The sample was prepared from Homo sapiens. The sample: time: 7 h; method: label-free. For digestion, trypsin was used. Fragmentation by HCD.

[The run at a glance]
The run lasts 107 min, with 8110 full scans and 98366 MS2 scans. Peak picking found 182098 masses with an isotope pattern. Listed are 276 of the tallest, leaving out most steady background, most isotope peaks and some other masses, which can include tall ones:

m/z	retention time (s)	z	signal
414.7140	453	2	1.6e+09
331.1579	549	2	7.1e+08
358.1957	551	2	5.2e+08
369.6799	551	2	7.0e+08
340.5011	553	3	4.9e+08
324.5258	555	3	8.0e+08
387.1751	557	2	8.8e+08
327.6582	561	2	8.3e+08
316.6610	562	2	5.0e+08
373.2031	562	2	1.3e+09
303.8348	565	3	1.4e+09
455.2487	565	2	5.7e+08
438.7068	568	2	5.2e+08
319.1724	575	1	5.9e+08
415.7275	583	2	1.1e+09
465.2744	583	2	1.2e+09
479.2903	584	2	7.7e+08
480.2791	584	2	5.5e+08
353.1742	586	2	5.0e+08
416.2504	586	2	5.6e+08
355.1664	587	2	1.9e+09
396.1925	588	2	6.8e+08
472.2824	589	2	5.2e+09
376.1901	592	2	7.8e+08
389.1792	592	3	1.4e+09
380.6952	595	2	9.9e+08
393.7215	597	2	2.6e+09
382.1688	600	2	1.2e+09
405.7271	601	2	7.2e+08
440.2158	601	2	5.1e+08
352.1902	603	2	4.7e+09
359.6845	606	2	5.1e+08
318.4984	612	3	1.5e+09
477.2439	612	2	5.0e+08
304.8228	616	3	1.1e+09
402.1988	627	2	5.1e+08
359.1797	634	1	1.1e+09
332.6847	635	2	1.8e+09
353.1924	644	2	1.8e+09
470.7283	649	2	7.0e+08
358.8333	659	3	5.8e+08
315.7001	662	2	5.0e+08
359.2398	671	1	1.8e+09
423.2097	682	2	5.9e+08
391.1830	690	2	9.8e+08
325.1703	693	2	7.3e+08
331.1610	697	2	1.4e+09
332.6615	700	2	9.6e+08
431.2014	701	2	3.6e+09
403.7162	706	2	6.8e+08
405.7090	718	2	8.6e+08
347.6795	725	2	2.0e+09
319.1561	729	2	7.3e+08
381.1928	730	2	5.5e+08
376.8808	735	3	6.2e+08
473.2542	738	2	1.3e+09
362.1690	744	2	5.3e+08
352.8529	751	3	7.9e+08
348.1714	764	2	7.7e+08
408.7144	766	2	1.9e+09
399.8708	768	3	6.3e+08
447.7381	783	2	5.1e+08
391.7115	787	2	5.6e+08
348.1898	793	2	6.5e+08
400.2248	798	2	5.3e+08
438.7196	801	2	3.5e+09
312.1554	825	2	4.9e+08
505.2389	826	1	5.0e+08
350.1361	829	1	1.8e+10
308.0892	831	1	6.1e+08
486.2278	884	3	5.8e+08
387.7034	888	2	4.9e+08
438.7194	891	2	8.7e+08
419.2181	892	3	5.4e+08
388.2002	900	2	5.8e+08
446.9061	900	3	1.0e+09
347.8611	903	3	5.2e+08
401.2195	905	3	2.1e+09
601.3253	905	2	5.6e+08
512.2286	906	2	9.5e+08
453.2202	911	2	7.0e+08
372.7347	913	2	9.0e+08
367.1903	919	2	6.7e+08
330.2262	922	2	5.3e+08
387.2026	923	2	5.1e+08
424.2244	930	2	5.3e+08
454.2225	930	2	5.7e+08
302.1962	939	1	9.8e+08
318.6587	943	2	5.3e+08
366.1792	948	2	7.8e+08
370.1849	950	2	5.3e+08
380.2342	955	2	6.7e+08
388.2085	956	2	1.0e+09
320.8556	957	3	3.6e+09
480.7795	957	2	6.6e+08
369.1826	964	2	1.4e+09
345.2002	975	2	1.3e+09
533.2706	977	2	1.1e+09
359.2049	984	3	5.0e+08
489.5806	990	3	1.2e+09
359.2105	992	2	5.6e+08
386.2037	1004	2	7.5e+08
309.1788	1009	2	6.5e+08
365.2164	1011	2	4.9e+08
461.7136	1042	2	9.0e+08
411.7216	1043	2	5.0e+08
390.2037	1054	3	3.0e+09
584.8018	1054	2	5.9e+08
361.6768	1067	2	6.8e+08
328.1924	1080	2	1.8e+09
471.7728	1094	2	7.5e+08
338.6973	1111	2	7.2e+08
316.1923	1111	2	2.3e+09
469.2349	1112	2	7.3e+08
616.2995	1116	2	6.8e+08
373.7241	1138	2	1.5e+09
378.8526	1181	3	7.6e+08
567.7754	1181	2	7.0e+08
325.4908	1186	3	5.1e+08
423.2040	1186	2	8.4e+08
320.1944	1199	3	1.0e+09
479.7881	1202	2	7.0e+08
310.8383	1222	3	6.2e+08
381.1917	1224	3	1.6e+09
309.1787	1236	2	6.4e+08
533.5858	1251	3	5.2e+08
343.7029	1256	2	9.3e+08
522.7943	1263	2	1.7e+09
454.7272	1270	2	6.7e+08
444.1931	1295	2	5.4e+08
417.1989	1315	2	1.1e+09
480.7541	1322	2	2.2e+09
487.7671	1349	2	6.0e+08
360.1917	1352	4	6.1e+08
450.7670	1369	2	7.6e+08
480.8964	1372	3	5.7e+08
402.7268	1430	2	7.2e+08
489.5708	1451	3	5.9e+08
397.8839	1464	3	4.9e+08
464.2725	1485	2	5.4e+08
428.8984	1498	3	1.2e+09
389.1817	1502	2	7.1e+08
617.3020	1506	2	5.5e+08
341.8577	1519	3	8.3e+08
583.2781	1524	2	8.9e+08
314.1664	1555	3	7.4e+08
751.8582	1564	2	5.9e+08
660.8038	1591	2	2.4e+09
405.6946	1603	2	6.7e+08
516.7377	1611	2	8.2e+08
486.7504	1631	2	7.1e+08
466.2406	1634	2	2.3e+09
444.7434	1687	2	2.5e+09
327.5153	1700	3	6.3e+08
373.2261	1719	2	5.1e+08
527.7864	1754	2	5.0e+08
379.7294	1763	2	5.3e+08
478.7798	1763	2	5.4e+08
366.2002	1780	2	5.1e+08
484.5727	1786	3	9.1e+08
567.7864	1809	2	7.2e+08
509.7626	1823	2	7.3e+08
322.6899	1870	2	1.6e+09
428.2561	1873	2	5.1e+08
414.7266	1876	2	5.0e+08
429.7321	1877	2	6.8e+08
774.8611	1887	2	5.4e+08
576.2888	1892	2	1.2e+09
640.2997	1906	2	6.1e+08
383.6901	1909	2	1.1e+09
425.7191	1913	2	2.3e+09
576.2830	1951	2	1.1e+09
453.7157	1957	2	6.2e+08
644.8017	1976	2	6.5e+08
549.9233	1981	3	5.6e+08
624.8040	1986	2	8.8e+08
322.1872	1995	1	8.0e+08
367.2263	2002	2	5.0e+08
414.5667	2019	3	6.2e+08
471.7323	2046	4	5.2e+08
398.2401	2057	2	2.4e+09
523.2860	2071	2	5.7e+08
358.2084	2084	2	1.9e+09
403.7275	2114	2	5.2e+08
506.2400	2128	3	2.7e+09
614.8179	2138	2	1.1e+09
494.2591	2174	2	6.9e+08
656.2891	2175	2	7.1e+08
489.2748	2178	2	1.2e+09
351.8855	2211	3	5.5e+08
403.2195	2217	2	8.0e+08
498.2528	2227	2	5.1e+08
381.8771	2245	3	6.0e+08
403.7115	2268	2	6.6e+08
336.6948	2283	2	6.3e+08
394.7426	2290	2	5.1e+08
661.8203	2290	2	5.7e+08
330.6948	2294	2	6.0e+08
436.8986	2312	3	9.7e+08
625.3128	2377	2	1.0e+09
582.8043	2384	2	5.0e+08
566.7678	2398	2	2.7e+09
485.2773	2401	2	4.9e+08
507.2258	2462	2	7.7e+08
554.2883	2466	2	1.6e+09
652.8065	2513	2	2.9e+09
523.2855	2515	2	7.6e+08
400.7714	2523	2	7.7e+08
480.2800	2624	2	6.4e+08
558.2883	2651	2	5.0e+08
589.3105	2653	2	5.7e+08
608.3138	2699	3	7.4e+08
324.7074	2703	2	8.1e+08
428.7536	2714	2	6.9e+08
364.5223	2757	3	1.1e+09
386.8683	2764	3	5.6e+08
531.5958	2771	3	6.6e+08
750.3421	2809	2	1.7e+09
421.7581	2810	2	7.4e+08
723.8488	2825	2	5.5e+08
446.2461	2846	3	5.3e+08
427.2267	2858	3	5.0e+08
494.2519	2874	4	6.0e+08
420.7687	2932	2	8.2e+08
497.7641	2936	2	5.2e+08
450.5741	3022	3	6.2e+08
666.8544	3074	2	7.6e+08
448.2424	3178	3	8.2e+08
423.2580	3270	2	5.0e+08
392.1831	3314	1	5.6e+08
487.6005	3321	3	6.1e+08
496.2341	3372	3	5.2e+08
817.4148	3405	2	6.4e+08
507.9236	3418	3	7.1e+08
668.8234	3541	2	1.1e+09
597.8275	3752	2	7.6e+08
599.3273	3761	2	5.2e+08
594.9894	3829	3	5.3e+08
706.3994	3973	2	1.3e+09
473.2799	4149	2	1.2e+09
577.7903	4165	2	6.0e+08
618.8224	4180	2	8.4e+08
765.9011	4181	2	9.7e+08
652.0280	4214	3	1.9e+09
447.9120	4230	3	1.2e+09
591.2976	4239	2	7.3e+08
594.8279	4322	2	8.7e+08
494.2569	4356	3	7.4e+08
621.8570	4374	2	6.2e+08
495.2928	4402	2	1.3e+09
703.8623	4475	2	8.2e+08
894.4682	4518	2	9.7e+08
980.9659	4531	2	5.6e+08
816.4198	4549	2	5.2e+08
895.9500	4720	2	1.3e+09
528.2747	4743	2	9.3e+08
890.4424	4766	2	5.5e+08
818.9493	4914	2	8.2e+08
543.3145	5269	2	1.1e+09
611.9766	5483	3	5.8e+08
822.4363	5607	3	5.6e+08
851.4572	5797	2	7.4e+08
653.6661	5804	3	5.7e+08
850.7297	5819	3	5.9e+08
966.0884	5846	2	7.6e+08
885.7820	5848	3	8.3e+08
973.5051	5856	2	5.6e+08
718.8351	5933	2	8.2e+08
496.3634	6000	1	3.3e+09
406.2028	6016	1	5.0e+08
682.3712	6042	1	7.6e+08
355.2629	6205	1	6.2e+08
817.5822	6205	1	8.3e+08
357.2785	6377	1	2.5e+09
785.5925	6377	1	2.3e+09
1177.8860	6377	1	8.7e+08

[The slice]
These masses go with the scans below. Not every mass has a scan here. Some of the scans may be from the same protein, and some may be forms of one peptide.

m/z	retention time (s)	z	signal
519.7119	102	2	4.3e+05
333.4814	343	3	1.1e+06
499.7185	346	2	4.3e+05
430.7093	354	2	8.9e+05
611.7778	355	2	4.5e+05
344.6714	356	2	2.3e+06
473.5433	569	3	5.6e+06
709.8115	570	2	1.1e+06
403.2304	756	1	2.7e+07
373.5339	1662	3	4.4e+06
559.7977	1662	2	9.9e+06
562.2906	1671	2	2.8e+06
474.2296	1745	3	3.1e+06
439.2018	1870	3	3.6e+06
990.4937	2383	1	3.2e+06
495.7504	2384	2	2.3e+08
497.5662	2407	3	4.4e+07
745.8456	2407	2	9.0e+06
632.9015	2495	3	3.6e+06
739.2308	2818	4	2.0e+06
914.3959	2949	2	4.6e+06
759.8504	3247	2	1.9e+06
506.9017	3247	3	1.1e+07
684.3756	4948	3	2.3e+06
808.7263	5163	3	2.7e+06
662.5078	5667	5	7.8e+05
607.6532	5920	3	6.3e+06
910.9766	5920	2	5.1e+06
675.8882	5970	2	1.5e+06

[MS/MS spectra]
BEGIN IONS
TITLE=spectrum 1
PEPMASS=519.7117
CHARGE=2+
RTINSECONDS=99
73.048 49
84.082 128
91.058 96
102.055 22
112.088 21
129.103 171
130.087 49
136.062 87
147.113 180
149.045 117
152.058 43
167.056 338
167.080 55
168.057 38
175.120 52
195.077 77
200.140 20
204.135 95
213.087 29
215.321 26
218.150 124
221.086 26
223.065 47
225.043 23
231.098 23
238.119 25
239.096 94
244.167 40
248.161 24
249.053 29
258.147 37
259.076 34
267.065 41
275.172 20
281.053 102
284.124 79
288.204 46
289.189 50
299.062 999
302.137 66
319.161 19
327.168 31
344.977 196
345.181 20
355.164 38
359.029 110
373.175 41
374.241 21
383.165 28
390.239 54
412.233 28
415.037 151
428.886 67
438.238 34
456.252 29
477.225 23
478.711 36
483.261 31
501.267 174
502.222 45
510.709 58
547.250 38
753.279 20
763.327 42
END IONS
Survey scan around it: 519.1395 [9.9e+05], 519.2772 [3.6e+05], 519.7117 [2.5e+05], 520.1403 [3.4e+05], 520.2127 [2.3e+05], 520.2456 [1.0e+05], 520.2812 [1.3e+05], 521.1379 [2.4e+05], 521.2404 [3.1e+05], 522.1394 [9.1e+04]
Top candidate: QM[Oxidation]DTNNDGK
Match confidence: 90%
Close rivals: none
Explained peaks:
84.082: immonium K-17
129.103: y1-18
130.087: y1-17
147.113: y1
204.135: y2
259.076: b2-17
302.137: y3-17
319.161: y3
510.709: prec-18^2
547.250: y5
763.327: y7

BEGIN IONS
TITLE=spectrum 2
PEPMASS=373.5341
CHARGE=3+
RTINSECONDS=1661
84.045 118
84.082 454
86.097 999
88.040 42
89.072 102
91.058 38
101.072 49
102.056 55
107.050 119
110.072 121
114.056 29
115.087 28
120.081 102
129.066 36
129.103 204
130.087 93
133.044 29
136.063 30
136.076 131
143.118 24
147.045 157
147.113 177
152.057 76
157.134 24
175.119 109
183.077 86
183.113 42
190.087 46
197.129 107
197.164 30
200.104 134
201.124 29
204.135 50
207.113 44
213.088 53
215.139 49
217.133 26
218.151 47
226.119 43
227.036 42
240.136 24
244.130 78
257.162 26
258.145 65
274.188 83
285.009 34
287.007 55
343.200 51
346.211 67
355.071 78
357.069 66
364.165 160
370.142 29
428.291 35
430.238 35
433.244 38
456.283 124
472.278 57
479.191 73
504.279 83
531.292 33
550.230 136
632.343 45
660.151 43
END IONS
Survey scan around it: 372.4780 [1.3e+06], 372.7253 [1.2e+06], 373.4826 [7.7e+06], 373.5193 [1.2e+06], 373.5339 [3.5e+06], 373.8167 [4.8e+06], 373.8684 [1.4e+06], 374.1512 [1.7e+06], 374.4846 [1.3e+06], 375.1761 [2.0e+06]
Top candidate: KDVIIADC[Carbamidomethyl]GK
Match confidence: 99%
Close rivals: none
Explained peaks:
84.082: immonium K-17
86.097: immonium L/I
88.040: immonium D
114.056: b2-17^2
129.103: y1-18
130.087: y1-17
133.044: immonium C(cam)
147.113: y1
204.135: y2
226.119: b2-18
244.130: b2
343.200: b3
364.165: y3
428.291: a4
456.283: b4
479.191: y4
550.230: y5

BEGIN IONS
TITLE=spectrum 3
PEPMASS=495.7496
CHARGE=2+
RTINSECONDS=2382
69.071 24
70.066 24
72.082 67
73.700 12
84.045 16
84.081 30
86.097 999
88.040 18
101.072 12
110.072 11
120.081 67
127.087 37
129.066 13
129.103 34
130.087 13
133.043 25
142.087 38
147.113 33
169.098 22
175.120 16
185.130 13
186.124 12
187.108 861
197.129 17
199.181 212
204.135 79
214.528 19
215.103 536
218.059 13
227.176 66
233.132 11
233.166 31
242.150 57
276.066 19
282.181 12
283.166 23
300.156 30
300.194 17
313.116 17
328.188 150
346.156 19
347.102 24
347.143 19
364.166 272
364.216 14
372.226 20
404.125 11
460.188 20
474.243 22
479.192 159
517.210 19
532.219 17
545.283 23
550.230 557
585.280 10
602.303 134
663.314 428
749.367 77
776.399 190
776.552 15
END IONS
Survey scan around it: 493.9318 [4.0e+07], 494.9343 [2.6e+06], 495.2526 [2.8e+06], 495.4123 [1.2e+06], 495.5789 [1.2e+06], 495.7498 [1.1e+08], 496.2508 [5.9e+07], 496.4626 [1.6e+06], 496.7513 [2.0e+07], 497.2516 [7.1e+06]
Against scan 2, the neutral mass is about 128.10 Da lighter. The peaks in common include that scan's y1, y2, y3, y4 and y5. Moved by the same mass: that scan's b3 to 215.103 (b2 here), b4 to 328.188 (b3 here).
Top candidate: DVIIADC[Carbamidomethyl]GK
Match confidence: 99%
Close rivals: none
Explained peaks:
72.082: immonium V
84.081: immonium K-17
86.097: immonium L/I
88.040: a1
129.103: y1-18
130.087: y1-17
133.043: immonium C(cam)
147.113: y1
185.130: internal-IA
186.124: y2-18
187.108: a2
199.181: internal-II-28
204.135: y2
215.103: b2
218.059: internal-C[Carbamidomethyl]G
227.176: internal-II
276.066: internal-DC[Carbamidomethyl]
300.156: internal-IAD
300.194: a3
328.188: b3
346.156: y3-18
347.102: internal-ADC[Carbamidomethyl]
347.143: y3-17
364.166: y3
404.125: internal-ADC[Carbamidomethyl]G
460.188: internal-IADC[Carbamidomethyl]
479.192: y4
532.219: y5-18
550.230: y5
663.314: y6
776.399: y7

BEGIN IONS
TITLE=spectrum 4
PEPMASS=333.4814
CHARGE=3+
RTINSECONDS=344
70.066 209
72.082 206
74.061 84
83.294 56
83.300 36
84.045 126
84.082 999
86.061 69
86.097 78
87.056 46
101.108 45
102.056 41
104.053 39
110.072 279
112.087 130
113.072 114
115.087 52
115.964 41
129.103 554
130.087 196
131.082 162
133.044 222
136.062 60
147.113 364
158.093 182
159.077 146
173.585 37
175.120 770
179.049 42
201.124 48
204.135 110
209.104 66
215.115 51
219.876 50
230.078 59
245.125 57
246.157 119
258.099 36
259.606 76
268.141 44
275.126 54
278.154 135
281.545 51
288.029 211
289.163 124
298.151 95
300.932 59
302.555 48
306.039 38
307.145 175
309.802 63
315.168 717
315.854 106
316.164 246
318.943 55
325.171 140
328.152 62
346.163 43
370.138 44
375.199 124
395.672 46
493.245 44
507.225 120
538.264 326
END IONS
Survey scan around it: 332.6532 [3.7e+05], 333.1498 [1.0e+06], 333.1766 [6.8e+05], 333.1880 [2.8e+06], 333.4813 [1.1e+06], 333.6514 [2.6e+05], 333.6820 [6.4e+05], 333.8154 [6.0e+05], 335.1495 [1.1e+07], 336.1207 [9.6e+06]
Top candidate: AHHC[Carbamidomethyl]SVC[Carbamidomethyl]K
Match confidence: 99%
Close rivals: none
Explained peaks:
72.082: immonium V
74.061: y1^2
84.082: immonium K-17
101.108: immonium K
110.072: immonium H
129.103: y1-18
130.087: y1-17
133.044: immonium C(cam)
147.113: y1
173.585: b3^2
209.104: b2
307.145: y2
309.802: y7^3
328.152: b3-18
346.163: b3
395.672: y6^2
493.245: y4

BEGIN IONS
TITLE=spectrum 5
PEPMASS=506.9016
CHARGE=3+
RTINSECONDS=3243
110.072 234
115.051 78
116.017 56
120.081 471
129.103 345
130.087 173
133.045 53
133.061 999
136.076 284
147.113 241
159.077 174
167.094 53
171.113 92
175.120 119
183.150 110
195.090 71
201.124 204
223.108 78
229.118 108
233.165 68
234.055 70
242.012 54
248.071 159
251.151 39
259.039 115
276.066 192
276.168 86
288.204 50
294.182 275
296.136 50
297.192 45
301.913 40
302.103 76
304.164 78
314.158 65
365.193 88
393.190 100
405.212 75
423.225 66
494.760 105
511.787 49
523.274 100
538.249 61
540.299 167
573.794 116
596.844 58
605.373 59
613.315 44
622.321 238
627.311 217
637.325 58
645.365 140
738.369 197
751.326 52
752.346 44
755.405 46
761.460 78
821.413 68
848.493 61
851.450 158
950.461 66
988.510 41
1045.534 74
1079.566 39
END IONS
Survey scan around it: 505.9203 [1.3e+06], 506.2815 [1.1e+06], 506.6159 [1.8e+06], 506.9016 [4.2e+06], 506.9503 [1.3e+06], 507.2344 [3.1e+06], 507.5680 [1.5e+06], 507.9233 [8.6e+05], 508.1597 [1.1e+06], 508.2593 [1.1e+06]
Top candidate: DC[Carbamidomethyl]PTGHLTVDEFK
Match confidence: 99%
Close rivals: none
Explained peaks:
110.072: immonium H
120.081: immonium F
129.103: y1-18
130.087: y1-17
133.045: immonium C(cam)
147.113: y1
248.071: a2
276.066: b2
294.182: y2
296.136: internal-TGH
393.190: internal-PTGH
405.212: y3-18
423.225: y3
494.760: y8^2
523.274: y9^2
538.249: y4
573.794: y10^2
613.315: y11-18^2
622.321: y11^2
637.325: y5
738.369: y6
851.450: y7
988.510: y8
1045.534: y9

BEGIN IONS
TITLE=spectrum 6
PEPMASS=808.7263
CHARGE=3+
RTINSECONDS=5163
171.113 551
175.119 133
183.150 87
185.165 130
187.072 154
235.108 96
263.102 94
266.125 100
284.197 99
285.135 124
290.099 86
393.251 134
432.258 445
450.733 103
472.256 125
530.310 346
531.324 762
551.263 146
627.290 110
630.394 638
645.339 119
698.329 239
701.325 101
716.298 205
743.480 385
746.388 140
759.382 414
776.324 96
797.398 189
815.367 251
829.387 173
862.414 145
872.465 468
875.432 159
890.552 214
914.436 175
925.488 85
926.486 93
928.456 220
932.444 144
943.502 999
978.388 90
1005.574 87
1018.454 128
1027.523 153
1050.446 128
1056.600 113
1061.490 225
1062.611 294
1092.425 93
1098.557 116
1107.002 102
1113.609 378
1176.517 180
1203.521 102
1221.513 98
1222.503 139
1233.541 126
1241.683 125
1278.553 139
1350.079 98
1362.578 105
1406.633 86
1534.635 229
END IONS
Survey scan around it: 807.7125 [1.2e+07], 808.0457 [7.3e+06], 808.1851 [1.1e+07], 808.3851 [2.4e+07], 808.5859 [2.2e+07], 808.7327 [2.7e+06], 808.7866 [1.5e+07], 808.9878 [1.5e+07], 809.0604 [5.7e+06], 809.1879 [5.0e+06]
Top candidate: VIDRFDEGEDGEGDFLVVGSIR
Match confidence: 99%
Close rivals: none
Explained peaks:
175.119: y1
185.165: a2
432.258: y4
531.324: y5
630.394: y6
743.480: y7
746.388: b6
875.432: b7
890.552: y8
914.436: b8-18
932.444: b8
1005.574: y9
1061.490: b9
1062.611: y10
1176.517: b10
1233.541: b11
1362.578: b12
1534.635: b14

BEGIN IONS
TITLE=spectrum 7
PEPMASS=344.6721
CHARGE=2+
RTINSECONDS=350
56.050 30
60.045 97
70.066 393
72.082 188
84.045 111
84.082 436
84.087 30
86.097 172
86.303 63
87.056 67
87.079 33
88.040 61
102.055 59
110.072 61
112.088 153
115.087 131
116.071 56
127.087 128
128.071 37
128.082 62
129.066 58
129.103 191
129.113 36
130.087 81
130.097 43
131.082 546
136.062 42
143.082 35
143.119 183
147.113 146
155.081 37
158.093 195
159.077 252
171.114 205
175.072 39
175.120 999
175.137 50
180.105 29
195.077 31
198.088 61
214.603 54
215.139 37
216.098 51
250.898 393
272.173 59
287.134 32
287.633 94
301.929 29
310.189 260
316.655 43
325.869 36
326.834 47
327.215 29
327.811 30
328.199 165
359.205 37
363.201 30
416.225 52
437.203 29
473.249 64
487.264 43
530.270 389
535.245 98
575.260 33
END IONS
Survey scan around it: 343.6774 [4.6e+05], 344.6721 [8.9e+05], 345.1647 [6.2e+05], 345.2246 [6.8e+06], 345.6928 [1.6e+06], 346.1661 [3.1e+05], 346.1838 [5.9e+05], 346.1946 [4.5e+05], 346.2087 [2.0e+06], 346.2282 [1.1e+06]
Top candidate: SAGGGPSR
Match confidence: 95%
Close rivals: none
Explained peaks:
60.045: a1
70.066: immonium P
112.088: immonium R-17
127.087: internal-GP-28
129.066: internal-AG
129.113: immonium R
131.082: a2
155.081: internal-GP
158.093: y1-17
159.077: b2
175.120: y1
198.088: b3-18
216.098: b3
359.205: y3
416.225: y4
473.249: y5
530.270: y6

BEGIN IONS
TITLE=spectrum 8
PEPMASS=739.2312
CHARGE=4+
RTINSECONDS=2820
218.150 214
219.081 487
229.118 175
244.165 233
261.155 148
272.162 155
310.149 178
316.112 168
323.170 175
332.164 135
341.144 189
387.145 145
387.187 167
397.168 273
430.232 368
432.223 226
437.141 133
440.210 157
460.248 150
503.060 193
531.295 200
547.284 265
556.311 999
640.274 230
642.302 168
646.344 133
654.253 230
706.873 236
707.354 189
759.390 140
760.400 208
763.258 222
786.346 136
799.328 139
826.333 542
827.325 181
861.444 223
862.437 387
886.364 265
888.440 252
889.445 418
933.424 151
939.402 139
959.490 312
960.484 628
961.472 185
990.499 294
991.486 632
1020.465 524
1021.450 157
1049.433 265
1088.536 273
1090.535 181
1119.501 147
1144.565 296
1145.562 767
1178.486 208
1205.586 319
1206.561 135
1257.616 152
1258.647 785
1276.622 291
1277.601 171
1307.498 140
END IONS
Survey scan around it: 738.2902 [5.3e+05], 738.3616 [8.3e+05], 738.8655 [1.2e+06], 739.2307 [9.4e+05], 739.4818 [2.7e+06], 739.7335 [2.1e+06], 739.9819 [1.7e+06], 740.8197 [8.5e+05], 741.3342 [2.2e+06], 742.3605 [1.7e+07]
Top candidate: unidentified

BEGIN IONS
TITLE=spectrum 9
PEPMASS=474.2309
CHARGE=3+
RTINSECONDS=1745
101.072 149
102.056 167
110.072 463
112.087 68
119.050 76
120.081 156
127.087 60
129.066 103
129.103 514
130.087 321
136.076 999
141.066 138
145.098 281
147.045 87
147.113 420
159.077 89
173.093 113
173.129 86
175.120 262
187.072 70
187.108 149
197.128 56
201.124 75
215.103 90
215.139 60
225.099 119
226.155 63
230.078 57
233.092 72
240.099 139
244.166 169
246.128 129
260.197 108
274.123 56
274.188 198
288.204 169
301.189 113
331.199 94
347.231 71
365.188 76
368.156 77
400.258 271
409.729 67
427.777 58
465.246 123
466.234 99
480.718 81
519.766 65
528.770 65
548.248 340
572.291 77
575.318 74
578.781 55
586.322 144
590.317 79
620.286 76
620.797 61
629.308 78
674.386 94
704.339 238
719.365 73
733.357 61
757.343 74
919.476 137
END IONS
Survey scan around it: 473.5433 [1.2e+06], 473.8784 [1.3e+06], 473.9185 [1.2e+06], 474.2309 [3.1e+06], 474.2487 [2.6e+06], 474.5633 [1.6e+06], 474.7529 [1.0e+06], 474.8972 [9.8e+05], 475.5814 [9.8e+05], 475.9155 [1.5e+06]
Top candidate: YNSHSLENESIK
Match confidence: 90%
Close rivals: none
Explained peaks:
102.056: immonium E
110.072: immonium H
129.103: y1-18
130.087: y1-17
136.076: immonium Y
147.113: y1
260.197: y2
347.231: y3
519.766: y9-18^2
528.770: y9^2
572.291: y10^2
590.317: y5
620.797: y11-17^2
629.308: y11^2
719.365: y6
919.476: y8

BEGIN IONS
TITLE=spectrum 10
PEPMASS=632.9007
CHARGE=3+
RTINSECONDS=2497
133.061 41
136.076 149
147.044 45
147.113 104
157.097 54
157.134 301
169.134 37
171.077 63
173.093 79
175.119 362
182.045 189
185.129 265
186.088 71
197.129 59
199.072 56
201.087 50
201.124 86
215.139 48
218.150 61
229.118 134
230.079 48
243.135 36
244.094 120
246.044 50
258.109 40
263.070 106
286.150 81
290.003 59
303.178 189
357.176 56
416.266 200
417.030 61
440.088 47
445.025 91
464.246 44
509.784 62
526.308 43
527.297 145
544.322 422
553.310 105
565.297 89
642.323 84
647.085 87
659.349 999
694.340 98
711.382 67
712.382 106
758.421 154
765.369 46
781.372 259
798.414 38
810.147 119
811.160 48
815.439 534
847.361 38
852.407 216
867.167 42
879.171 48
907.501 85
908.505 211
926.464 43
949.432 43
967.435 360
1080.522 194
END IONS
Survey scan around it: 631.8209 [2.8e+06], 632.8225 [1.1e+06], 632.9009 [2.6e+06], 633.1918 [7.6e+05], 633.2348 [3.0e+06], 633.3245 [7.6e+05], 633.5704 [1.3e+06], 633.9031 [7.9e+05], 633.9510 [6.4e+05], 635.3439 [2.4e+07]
Top candidate: DM[Oxidation]ESDYSGQGVDQLQR with an iron(III) ion in place of three protons (+52.911 Da); the site is not settled
Match confidence: 90%
Close rivals: none
Explained peaks:
136.076: immonium Y
157.097: internal-GV
175.119: y1
186.088: internal-GQ
199.072: b2-64
244.094: internal-DQ
263.070: b2
286.150: y2-17
303.178: y2
357.176: internal-DQL
416.266: y3
417.030: a3
445.025: b3
526.308: y4-18
527.297: y4-17
544.322: y4
642.323: y5-17
647.085: b5
659.349: y5
758.421: y6
798.414: y7-17
810.147: b6
815.439: y7
879.171: b7-18
926.464: y8-17

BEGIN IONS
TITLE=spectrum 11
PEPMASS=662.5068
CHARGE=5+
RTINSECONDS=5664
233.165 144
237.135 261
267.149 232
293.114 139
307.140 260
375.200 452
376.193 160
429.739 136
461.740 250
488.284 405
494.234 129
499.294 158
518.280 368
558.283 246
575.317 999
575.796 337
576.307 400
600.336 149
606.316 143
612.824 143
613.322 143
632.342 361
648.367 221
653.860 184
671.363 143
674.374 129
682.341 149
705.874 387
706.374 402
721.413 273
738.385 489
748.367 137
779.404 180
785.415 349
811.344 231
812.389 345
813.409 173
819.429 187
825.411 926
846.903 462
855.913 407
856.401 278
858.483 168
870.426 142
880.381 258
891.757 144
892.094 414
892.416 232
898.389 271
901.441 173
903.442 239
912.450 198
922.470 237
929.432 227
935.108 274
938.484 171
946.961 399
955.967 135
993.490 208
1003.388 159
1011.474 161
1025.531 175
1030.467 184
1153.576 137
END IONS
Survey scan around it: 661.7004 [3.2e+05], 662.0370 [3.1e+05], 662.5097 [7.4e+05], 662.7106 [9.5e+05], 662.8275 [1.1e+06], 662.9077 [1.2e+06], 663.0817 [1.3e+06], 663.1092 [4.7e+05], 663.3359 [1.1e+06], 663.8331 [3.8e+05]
Top candidate: ATGGGYESDDAYHNAELFFLDIHNIHVM[Oxidation]R
Match confidence: 90%
Close rivals: none
Explained peaks:
429.739: y7-64^2
461.740: y7^2
518.280: y8^2
558.283: y4
575.796: y9^2
600.336: y10-64^2
632.342: y10^2
671.363: y5
705.874: y11^2
706.374: y11^2+i
721.413: y6-64
779.404: y12^2
785.415: y6
891.757: y22^3
892.094: y22^3+i
922.470: y7
Further peaks fit a co-eluting peptide: HVQETTDSILSHFQSLSYSLAER [z=4] - b2 237.135, y3 375.200, y4 488.284, b4 494.234, y5 575.317, y6 738.385, y7 825.411, b8 898.389, b9 1011.474, y9 1025.531

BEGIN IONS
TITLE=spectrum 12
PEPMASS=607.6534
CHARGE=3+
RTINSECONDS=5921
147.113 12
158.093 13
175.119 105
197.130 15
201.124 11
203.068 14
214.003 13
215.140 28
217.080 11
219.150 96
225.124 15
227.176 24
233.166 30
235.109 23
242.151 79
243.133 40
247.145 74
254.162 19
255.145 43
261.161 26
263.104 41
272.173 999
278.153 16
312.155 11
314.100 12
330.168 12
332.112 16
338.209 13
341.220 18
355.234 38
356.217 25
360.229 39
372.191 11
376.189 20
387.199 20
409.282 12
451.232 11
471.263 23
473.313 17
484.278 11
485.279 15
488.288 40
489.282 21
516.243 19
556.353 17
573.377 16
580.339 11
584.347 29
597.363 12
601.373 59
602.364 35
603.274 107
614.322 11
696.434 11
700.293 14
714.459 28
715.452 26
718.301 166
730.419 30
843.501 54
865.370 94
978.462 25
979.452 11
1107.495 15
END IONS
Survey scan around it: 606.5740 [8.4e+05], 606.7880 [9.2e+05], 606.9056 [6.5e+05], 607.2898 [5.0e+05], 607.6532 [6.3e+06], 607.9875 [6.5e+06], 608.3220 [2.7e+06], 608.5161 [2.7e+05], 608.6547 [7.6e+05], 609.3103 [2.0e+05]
Top candidate: FVLQLLELFDSEDPR
Match confidence: 99%
Close rivals: none
Explained peaks:
158.093: y1-17
175.119: y1
203.068: internal-DS
215.140: internal-LE-28
217.080: internal-SE
219.150: a2
225.124: internal-LE-18
227.176: internal-LL
233.166: internal-LF-28
235.109: internal-FD-28
242.151: internal-LQ
243.133: internal-LE
247.145: b2
254.162: y2-18
255.145: y2-17
261.161: internal-LF
263.104: internal-FD
272.173: y2
314.100: internal-DSE-18
332.112: internal-DSE
338.209: internal-LLE-18
341.220: internal-VLQ
355.234: internal-LQL
356.217: internal-LLE
360.229: b3
376.189: internal-LFD
387.199: y3
471.263: b4-17
484.278: internal-QLLE
488.288: b4
516.243: y4
573.377: a5
584.347: b5-17
601.373: b5
603.274: y5
700.293: y6-18
714.459: b6
718.301: y6
843.501: b7
865.370: y7
978.462: y8
1107.495: y9

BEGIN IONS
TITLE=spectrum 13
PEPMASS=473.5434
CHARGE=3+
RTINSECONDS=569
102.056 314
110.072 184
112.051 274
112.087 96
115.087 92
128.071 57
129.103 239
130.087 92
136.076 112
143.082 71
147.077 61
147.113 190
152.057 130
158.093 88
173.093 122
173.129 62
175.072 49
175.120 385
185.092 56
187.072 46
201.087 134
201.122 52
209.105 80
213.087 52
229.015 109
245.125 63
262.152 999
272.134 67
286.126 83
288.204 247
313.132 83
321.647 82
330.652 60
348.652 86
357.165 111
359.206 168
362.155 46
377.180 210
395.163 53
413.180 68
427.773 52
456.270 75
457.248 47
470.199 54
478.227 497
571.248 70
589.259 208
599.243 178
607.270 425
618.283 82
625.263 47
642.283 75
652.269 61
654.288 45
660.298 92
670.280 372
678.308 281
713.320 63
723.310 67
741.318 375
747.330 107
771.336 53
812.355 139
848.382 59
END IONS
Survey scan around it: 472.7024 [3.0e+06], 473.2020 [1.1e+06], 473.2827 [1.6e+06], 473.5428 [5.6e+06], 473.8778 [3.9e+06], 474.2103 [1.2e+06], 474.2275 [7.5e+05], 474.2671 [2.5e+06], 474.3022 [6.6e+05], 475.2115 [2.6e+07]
Top candidate: SSTHGEAAAETDSR
Match confidence: 99%
Close rivals: none
Explained peaks:
102.056: immonium E
110.072: immonium H
112.087: immonium R-17
115.087: internal-AA-28
143.082: internal-AA
147.077: a2
158.093: y1-17
173.093: internal-EA-28
175.072: b2
175.120: y1
187.072: internal-GE
201.087: internal-EA
245.125: y2-17
262.152: y2
330.652: y6-18^2
362.155: b8-18^2
377.180: y3
413.180: b4
470.199: b5
478.227: y4
571.248: a6
589.259: y5-18
599.243: b6
607.270: y5
642.283: a7
652.269: b7-18
660.298: y6-18
670.280: b7
678.308: y6
713.320: a8
723.310: b8-18
741.318: b8
812.355: b9

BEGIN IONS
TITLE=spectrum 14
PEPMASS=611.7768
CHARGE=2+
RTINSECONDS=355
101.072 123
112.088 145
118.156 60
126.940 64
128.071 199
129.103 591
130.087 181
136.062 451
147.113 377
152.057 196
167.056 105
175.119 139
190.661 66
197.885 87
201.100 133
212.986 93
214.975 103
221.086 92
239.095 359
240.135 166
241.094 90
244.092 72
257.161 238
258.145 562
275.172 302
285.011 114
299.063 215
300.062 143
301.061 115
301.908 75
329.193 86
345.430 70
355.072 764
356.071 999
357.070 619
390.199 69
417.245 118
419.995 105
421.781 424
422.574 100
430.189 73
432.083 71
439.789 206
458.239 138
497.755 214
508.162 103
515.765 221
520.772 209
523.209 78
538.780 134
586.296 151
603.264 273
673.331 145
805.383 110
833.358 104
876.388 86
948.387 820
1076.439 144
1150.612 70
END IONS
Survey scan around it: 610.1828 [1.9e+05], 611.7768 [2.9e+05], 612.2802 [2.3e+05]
Top candidate: RTAEQSC[Carbamidomethyl]DQK
Match confidence: 99%
Close rivals: none
Explained peaks:
101.072: immonium Q
112.088: immonium R-17
129.103: y1-18
130.087: y1-17
147.113: y1
257.161: y2-18
258.145: y2-17
275.172: y2
329.193: b3
390.199: y3
458.239: b4
586.296: b5
603.264: prec-17^2
673.331: b6
833.358: b7
948.387: b8
1076.439: b9

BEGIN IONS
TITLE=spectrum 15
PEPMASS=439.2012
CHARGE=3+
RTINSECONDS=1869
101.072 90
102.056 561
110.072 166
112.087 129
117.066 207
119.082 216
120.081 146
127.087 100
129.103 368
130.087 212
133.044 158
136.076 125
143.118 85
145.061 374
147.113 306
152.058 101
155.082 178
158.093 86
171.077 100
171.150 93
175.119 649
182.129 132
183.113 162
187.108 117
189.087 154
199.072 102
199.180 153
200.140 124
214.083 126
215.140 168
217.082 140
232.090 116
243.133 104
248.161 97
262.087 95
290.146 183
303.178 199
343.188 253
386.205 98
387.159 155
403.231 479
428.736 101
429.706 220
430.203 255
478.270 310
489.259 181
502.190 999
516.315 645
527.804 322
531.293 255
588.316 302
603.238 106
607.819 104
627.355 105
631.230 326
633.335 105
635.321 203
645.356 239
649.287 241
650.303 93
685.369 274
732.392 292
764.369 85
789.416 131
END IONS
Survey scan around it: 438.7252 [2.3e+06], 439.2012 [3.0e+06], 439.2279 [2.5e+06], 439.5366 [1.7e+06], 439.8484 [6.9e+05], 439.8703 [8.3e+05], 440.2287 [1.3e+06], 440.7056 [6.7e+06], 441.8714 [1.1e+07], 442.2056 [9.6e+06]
Top candidate: RDDDEPGPWTK
Match confidence: 99%
Close rivals: none
Explained peaks:
102.056: immonium E
112.087: immonium R-17
129.103: y1-18
130.087: y1-17
147.113: y1
248.161: y2
343.188: y6^2
387.159: b3
502.190: b4
531.293: y4
588.316: y5
603.238: a5
631.230: b5
685.369: y6

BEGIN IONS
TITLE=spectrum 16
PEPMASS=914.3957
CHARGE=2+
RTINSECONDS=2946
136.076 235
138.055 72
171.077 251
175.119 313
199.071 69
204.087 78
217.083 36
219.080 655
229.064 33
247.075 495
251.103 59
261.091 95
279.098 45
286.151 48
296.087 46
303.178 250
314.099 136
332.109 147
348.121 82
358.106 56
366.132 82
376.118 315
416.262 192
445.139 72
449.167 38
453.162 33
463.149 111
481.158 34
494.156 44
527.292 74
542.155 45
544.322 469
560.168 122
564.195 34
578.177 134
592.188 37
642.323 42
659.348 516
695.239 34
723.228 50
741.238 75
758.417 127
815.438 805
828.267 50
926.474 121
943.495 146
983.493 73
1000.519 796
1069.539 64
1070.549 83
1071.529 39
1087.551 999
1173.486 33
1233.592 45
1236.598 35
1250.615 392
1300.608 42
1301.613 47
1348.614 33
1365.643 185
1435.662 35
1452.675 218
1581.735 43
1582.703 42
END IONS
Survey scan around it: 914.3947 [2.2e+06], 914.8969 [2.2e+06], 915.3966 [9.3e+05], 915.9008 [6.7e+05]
Relative to scan 10, the neutral mass is about 68.90 Da lighter. The peaks in common include scan 10's y1, y2, y3, y4, y5, y6 and y7. Moved by the same mass: that scan's b3 to 376.118, b5 to 578.177, b6 to 741.238.
Top candidate: DMESDYSGQGVDQLQR
Match confidence: 99%
Close rivals: none
Explained peaks:
136.076: immonium Y
175.119: y1
199.071: internal-ES-18
217.083: internal-ES
219.080: a2
229.064: b2-18
247.075: b2
251.103: internal-YS
261.091: internal-ME
279.098: internal-DY
286.151: y2-17
303.178: y2
314.099: internal-ESD-18
332.109: internal-ESD
348.121: a3
358.106: b3-18
366.132: internal-SDY
376.118: b3
416.262: y3
445.139: b4-18
453.162: internal-SDYS
463.149: b4
527.292: y4-17
544.322: y4
560.168: b5-18
578.177: b5
642.323: y5-17
659.348: y5
723.228: b6-18
741.238: b6
758.417: y6
815.438: y7
828.267: b7
926.474: y8-17
943.495: y8
983.493: y9-17
1000.519: y9
1069.539: y10-18
1070.549: y10-18+i
1087.551: y10
1233.592: y11-17
1250.615: y11
1348.614: y12-17
1365.643: y12
1452.675: y13

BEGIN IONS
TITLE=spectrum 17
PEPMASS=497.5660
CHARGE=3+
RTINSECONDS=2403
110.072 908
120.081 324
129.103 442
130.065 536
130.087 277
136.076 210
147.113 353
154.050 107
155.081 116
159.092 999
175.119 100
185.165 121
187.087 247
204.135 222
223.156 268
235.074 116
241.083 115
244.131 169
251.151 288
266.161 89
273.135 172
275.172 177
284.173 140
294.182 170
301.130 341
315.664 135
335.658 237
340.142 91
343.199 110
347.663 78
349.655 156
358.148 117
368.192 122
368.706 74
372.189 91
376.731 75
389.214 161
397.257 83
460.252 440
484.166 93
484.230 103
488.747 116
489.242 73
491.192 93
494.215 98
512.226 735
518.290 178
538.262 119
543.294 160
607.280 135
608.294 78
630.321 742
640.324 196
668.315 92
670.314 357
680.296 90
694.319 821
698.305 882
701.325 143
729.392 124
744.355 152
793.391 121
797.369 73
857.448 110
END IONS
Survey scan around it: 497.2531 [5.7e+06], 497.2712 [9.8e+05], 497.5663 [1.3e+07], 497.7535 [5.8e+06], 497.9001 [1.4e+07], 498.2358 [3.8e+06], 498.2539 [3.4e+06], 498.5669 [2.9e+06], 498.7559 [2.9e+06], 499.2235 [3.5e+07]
Top candidate: HYGPGWVSM[Oxidation]ANAGK
Match confidence: 99%
Close rivals: none
Explained peaks:
110.072: immonium H
129.103: y1-18
130.087: y1-17
136.076: immonium Y
147.113: y1
155.081: internal-GP
159.092: immonium W
204.135: y2
235.074: internal-SM[Oxidation]
273.135: a2
275.172: y3
301.130: b2
315.664: y7-64^2
340.142: b3-18
347.663: y7^2
349.655: b6^2
358.148: b3
372.189: y4-17
389.214: y4
460.252: y5
484.230: a5
494.215: b5-18
512.226: b5
630.321: y7-64
668.315: y13-18^2
670.314: a6
680.296: b6-18
694.319: y7
698.305: b6
729.392: y8-64
793.391: y8
797.369: b7

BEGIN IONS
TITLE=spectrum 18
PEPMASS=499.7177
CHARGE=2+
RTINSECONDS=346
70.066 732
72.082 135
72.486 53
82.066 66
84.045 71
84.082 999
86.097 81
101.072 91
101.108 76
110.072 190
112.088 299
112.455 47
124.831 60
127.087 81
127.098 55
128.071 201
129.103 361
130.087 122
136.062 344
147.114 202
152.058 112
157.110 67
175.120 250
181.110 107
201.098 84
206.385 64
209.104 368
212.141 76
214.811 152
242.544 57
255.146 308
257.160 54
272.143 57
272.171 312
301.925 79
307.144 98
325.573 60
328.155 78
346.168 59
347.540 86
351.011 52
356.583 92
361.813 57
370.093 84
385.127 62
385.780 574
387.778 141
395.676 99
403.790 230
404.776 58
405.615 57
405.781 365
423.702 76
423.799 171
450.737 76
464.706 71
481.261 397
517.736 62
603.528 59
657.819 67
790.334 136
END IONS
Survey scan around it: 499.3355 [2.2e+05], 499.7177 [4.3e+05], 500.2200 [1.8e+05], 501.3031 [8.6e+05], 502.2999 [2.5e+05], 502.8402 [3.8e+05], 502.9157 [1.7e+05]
Same neutral mass as scan 4, at another charge and at about the same time. Recurring here: scan 4's b2, b3, y1, y2 and y6^2.
Top candidate: AHHC[Carbamidomethyl]SVC[Carbamidomethyl]K
Match confidence: 90%
Close rivals: none
Explained peaks:
72.082: immonium V
84.082: immonium K-17
101.108: immonium K
110.072: immonium H
129.103: y1-18
130.087: y1-17
147.114: y1
181.110: a2
209.104: b2
307.144: y2
328.155: b3-18
346.168: b3
395.676: y6^2
790.334: y6

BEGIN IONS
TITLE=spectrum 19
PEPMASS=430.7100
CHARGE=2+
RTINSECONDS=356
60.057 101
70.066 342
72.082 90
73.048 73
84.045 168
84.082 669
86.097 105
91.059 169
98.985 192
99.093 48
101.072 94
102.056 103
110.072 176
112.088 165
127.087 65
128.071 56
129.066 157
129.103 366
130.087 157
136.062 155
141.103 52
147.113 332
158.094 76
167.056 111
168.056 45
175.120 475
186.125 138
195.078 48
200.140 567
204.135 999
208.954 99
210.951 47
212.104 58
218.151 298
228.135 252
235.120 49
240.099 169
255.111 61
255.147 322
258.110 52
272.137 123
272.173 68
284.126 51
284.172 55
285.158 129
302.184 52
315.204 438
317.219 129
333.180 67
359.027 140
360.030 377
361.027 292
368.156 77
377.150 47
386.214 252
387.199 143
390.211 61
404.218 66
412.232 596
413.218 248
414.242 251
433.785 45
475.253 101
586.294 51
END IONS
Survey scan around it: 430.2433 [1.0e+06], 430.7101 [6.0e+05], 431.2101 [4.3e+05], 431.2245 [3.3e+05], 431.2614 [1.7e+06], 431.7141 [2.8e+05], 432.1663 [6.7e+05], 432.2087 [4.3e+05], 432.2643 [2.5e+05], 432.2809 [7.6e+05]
Top candidate: EQQAADAK
Match confidence: 90%
Close rivals: none
Explained peaks:
84.045: immonium E-18
84.082: immonium K-17
101.072: immonium Q
102.056: a1
129.103: y1-18
130.087: y1-17
147.113: y1
200.140: y2-18
218.151: y2
240.099: b2-18
258.110: b2
333.180: y3
368.156: b3-18
404.218: y4
475.253: y5
586.294: y6-17

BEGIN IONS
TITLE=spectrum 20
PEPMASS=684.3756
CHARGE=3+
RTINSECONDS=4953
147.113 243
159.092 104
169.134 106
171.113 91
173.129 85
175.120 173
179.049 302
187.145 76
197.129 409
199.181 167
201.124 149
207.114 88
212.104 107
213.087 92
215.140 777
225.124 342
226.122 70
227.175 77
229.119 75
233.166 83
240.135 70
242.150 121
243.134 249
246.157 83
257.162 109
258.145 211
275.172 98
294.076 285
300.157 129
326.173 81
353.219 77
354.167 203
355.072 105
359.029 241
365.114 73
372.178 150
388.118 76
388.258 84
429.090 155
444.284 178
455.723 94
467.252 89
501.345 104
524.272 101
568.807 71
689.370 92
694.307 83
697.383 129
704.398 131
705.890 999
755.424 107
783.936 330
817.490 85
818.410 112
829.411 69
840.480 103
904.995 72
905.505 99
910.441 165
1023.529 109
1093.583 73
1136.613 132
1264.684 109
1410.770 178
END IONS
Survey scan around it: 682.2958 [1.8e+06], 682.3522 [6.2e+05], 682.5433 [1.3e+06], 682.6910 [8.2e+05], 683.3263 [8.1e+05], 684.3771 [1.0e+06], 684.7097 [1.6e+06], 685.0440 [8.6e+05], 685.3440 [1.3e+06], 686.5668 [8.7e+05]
Top candidate: EIEIGVPNAQDRLDILQK
Match confidence: 99%
Close rivals: none
Explained peaks:
147.113: y1
169.134: internal-VP-28
171.113: internal-IG
197.129: internal-VP
199.181: internal-IL-28
201.124: internal-LD-28
212.104: internal-PN
215.140: a2
225.124: b2-18
227.175: internal-IL
229.119: internal-LD
242.150: internal-LQ
243.134: b2
257.162: y2-18
258.145: y2-17
275.172: y2
300.157: internal-EIG
354.167: b3-18
372.178: b3
388.258: y3
467.252: b4-18
501.345: y4
524.272: b5-18
697.383: y12-17^2
705.890: y12^2
755.424: y13^2
783.936: y14^2
840.480: y15^2
904.995: y16^2
905.505: y16^2+i
1410.770: y12

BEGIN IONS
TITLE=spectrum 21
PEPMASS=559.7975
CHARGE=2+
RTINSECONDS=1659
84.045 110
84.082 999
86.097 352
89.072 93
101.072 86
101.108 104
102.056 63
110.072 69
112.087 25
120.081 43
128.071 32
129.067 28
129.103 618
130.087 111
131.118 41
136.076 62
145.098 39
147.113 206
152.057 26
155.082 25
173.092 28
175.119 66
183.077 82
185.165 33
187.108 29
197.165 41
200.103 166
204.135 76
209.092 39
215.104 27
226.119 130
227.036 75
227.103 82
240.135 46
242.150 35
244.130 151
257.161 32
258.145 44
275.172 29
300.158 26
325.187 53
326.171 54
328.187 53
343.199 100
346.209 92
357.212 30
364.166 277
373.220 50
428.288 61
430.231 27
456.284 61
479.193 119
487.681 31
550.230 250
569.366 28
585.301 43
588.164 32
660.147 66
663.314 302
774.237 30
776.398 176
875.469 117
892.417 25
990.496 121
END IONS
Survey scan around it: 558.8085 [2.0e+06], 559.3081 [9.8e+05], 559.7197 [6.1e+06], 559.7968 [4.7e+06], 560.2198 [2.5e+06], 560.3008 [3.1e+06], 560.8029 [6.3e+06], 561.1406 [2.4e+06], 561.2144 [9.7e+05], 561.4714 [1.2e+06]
Same neutral mass as scan 2, at another charge and at about the same time. Shared peaks include scan 2's b2, b3, b4, y1, y2, y3, y4 and y5.
Top candidate: KDVIIADC[Carbamidomethyl]GK
Match confidence: 99%
Close rivals: none
Explained peaks:
84.082: immonium K-17
86.097: immonium L/I
101.108: a1
129.103: y1-18
130.087: y1-17
147.113: y1
187.108: y2-17
204.135: y2
215.104: internal-DV
226.119: b2-18
227.103: b2-17
244.130: b2
300.158: internal-IAD
325.187: b3-18
326.171: b3-17
328.187: internal-DVI
343.199: b3
364.166: y3
428.288: a4
456.284: b4
479.193: y4
550.230: y5
569.366: b5
663.314: y6
776.398: y7
875.469: y8
990.496: y9

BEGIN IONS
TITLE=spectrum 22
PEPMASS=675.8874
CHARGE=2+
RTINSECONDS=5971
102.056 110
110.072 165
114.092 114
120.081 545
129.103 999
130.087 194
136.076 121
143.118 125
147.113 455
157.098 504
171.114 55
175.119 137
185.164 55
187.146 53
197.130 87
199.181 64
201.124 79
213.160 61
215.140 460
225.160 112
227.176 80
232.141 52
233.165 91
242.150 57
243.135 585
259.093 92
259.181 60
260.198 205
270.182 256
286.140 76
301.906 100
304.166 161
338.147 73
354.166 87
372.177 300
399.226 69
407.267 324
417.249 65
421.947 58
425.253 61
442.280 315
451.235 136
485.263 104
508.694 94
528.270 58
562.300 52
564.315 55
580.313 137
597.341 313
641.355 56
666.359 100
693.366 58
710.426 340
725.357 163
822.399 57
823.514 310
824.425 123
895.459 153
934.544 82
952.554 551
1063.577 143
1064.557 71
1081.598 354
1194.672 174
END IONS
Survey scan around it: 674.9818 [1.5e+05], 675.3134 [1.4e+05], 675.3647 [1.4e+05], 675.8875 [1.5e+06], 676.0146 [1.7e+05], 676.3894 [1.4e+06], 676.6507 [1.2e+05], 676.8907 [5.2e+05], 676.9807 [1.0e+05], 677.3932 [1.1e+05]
Top candidate: GVLEELLW[Trp->Kynurenin]FIK
Match confidence: 90%
Close rivals: none
Explained peaks:
102.056: immonium E
120.081: immonium F
129.103: a2
130.087: y1-17
147.113: y1
157.098: b2
185.164: internal-VL-28
199.181: internal-LL-28
213.160: internal-VL
215.140: internal-LE-28
227.176: internal-LL
243.135: internal-LE
259.093: internal-EE
260.198: y2
270.182: b3
304.166: internal-LW[Trp->Kynurenin]
354.166: internal-LEE-18
372.177: internal-LEE
399.226: b4
407.267: y3
417.249: internal-LLW[Trp->Kynurenin]
451.235: internal-LW[Trp->Kynurenin]F
485.263: internal-LEEL
528.270: b5
580.313: y4-17
597.341: y4
641.355: b6
710.426: y5
823.514: y6
934.544: y7-18
952.554: y7
1063.577: y8-18
1081.598: y8
1194.672: y9

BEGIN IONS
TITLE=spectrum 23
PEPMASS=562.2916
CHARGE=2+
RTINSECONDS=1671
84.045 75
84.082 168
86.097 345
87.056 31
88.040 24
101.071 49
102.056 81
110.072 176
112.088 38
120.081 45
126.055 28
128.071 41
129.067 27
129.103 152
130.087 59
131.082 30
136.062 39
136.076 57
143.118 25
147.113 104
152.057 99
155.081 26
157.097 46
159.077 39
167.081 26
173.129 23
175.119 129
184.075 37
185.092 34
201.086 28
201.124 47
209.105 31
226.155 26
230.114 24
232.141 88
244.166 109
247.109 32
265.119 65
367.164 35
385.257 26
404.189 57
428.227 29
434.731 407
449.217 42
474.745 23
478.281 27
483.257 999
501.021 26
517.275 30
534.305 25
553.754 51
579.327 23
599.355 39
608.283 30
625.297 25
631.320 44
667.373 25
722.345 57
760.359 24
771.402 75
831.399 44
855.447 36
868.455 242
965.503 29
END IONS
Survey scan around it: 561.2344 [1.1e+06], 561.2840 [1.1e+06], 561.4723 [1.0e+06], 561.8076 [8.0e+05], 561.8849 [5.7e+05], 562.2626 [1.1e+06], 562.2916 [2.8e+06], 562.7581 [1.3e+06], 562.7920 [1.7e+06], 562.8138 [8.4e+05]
Top candidate: ASPPGDLQNPK
Match confidence: 99%
Close rivals: none
Explained peaks:
84.045: immonium Q-17
84.082: immonium K-17
86.097: immonium L/I
87.056: immonium N
88.040: immonium D
101.071: immonium Q
129.103: y1-18
130.087: y1-17
131.082: a2
147.113: y1
155.081: internal-PG
157.097: internal-SP-28
159.077: b2
167.081: internal-SP-18
185.092: internal-SP
226.155: y2-18
244.166: y2
367.164: internal-PPGD
434.731: y8^2
474.745: y9-17^2
483.257: y9^2
599.355: y5
625.297: internal-PGDLQN
771.402: y7
868.455: y8
965.503: y9

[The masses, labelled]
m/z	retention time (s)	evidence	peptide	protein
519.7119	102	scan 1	QM[Oxidation]DTNNDGK	HPCAL1 (or a close relative)
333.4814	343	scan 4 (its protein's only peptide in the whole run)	AHHC[Carbamidomethyl]SVC[Carbamidomethyl]K	ZDHHC3 (rests on one peptide)
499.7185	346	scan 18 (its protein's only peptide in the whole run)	AHHC[Carbamidomethyl]SVC[Carbamidomethyl]K	ZDHHC3 (rests on one peptide)
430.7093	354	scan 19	EQQAADAK	ARFGAP2
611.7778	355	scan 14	RTAEQSC[Carbamidomethyl]DQK	UHRF1
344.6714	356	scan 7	SAGGGPSR	UHRF1
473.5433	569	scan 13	SSTHGEAAAETDSR	UHRF1
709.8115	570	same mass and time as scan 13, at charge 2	SSTHGEAAAETDSR	UHRF1
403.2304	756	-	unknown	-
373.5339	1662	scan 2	KDVIIADC[Carbamidomethyl]GK	PPIB
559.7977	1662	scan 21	KDVIIADC[Carbamidomethyl]GK	PPIB
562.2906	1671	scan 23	ASPPGDLQNPK	DFFA
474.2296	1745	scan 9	YNSHSLENESIK	MTM1
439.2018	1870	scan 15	RDDDEPGPWTK	UHRF1
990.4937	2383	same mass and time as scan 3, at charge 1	DVIIADC[Carbamidomethyl]GK	PPIB
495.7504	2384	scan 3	DVIIADC[Carbamidomethyl]GK	PPIB
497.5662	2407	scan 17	HYGPGWVSM[Oxidation]ANAGK	PPIB
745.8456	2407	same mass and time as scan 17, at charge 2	HYGPGWVSM[Oxidation]ANAGK	PPIB
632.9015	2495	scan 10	DM[Oxidation]ESDYSGQGVDQLQR with an iron(III) ion in place of three protons (+52.911 Da); the site is not settled	TYMS
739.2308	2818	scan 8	unknown	-
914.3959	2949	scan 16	DMESDYSGQGVDQLQR	TYMS
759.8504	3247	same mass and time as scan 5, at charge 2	DC[Carbamidomethyl]PTGHLTVDEFK	HPCAL1
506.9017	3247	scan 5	DC[Carbamidomethyl]PTGHLTVDEFK	HPCAL1
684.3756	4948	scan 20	EIEIGVPNAQDRLDILQK	AFG2A
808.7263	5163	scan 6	VIDRFDEGEDGEGDFLVVGSIR	AATF
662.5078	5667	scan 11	ATGGGYESDDAYHNAELFFLDIHNIHVM[Oxidation]R	MTM1
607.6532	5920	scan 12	FVLQLLELFDSEDPR	PPP2R5C (or a close relative)
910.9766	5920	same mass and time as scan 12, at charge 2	FVLQLLELFDSEDPR	PPP2R5C (or a close relative)
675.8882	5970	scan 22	GVLEELLW[Trp->Kynurenin]FIK	TYMS

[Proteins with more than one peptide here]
- Scans 1 and 5: 2 peptides of Hippocalcin-like protein 1 (HPCAL1, P37235). These scans cover residues 37-49 and 155-163 of its 193 residues. 1 of the peptides could also come from a close relative.
- Scans 2, 3, 17 and 21: 3 peptides of Peptidyl-prolyl cis-trans isomerase B (PPIB, P23284). These scans cover residues 132-145 and 195-204 of its 216 residues.
- Scans 7, 13, 14 and 15: 4 peptides of E3 ubiquitin-protein ligase UHRF1 (UHRF1, Q96T88). These scans cover residues 107-120, 491-500, 582-592 and 651-658 of its 793 residues.
- Scans 9 and 11: 2 peptides of Myotubularin (MTM1, Q13496). These scans cover residues 9-20 and 290-318 of its 603 residues.
- Scans 10, 16 and 22: 2 peptides of Thymidylate synthase (TYMS, P04818). These scans cover residues 83-93 and 148-163 of its 313 residues.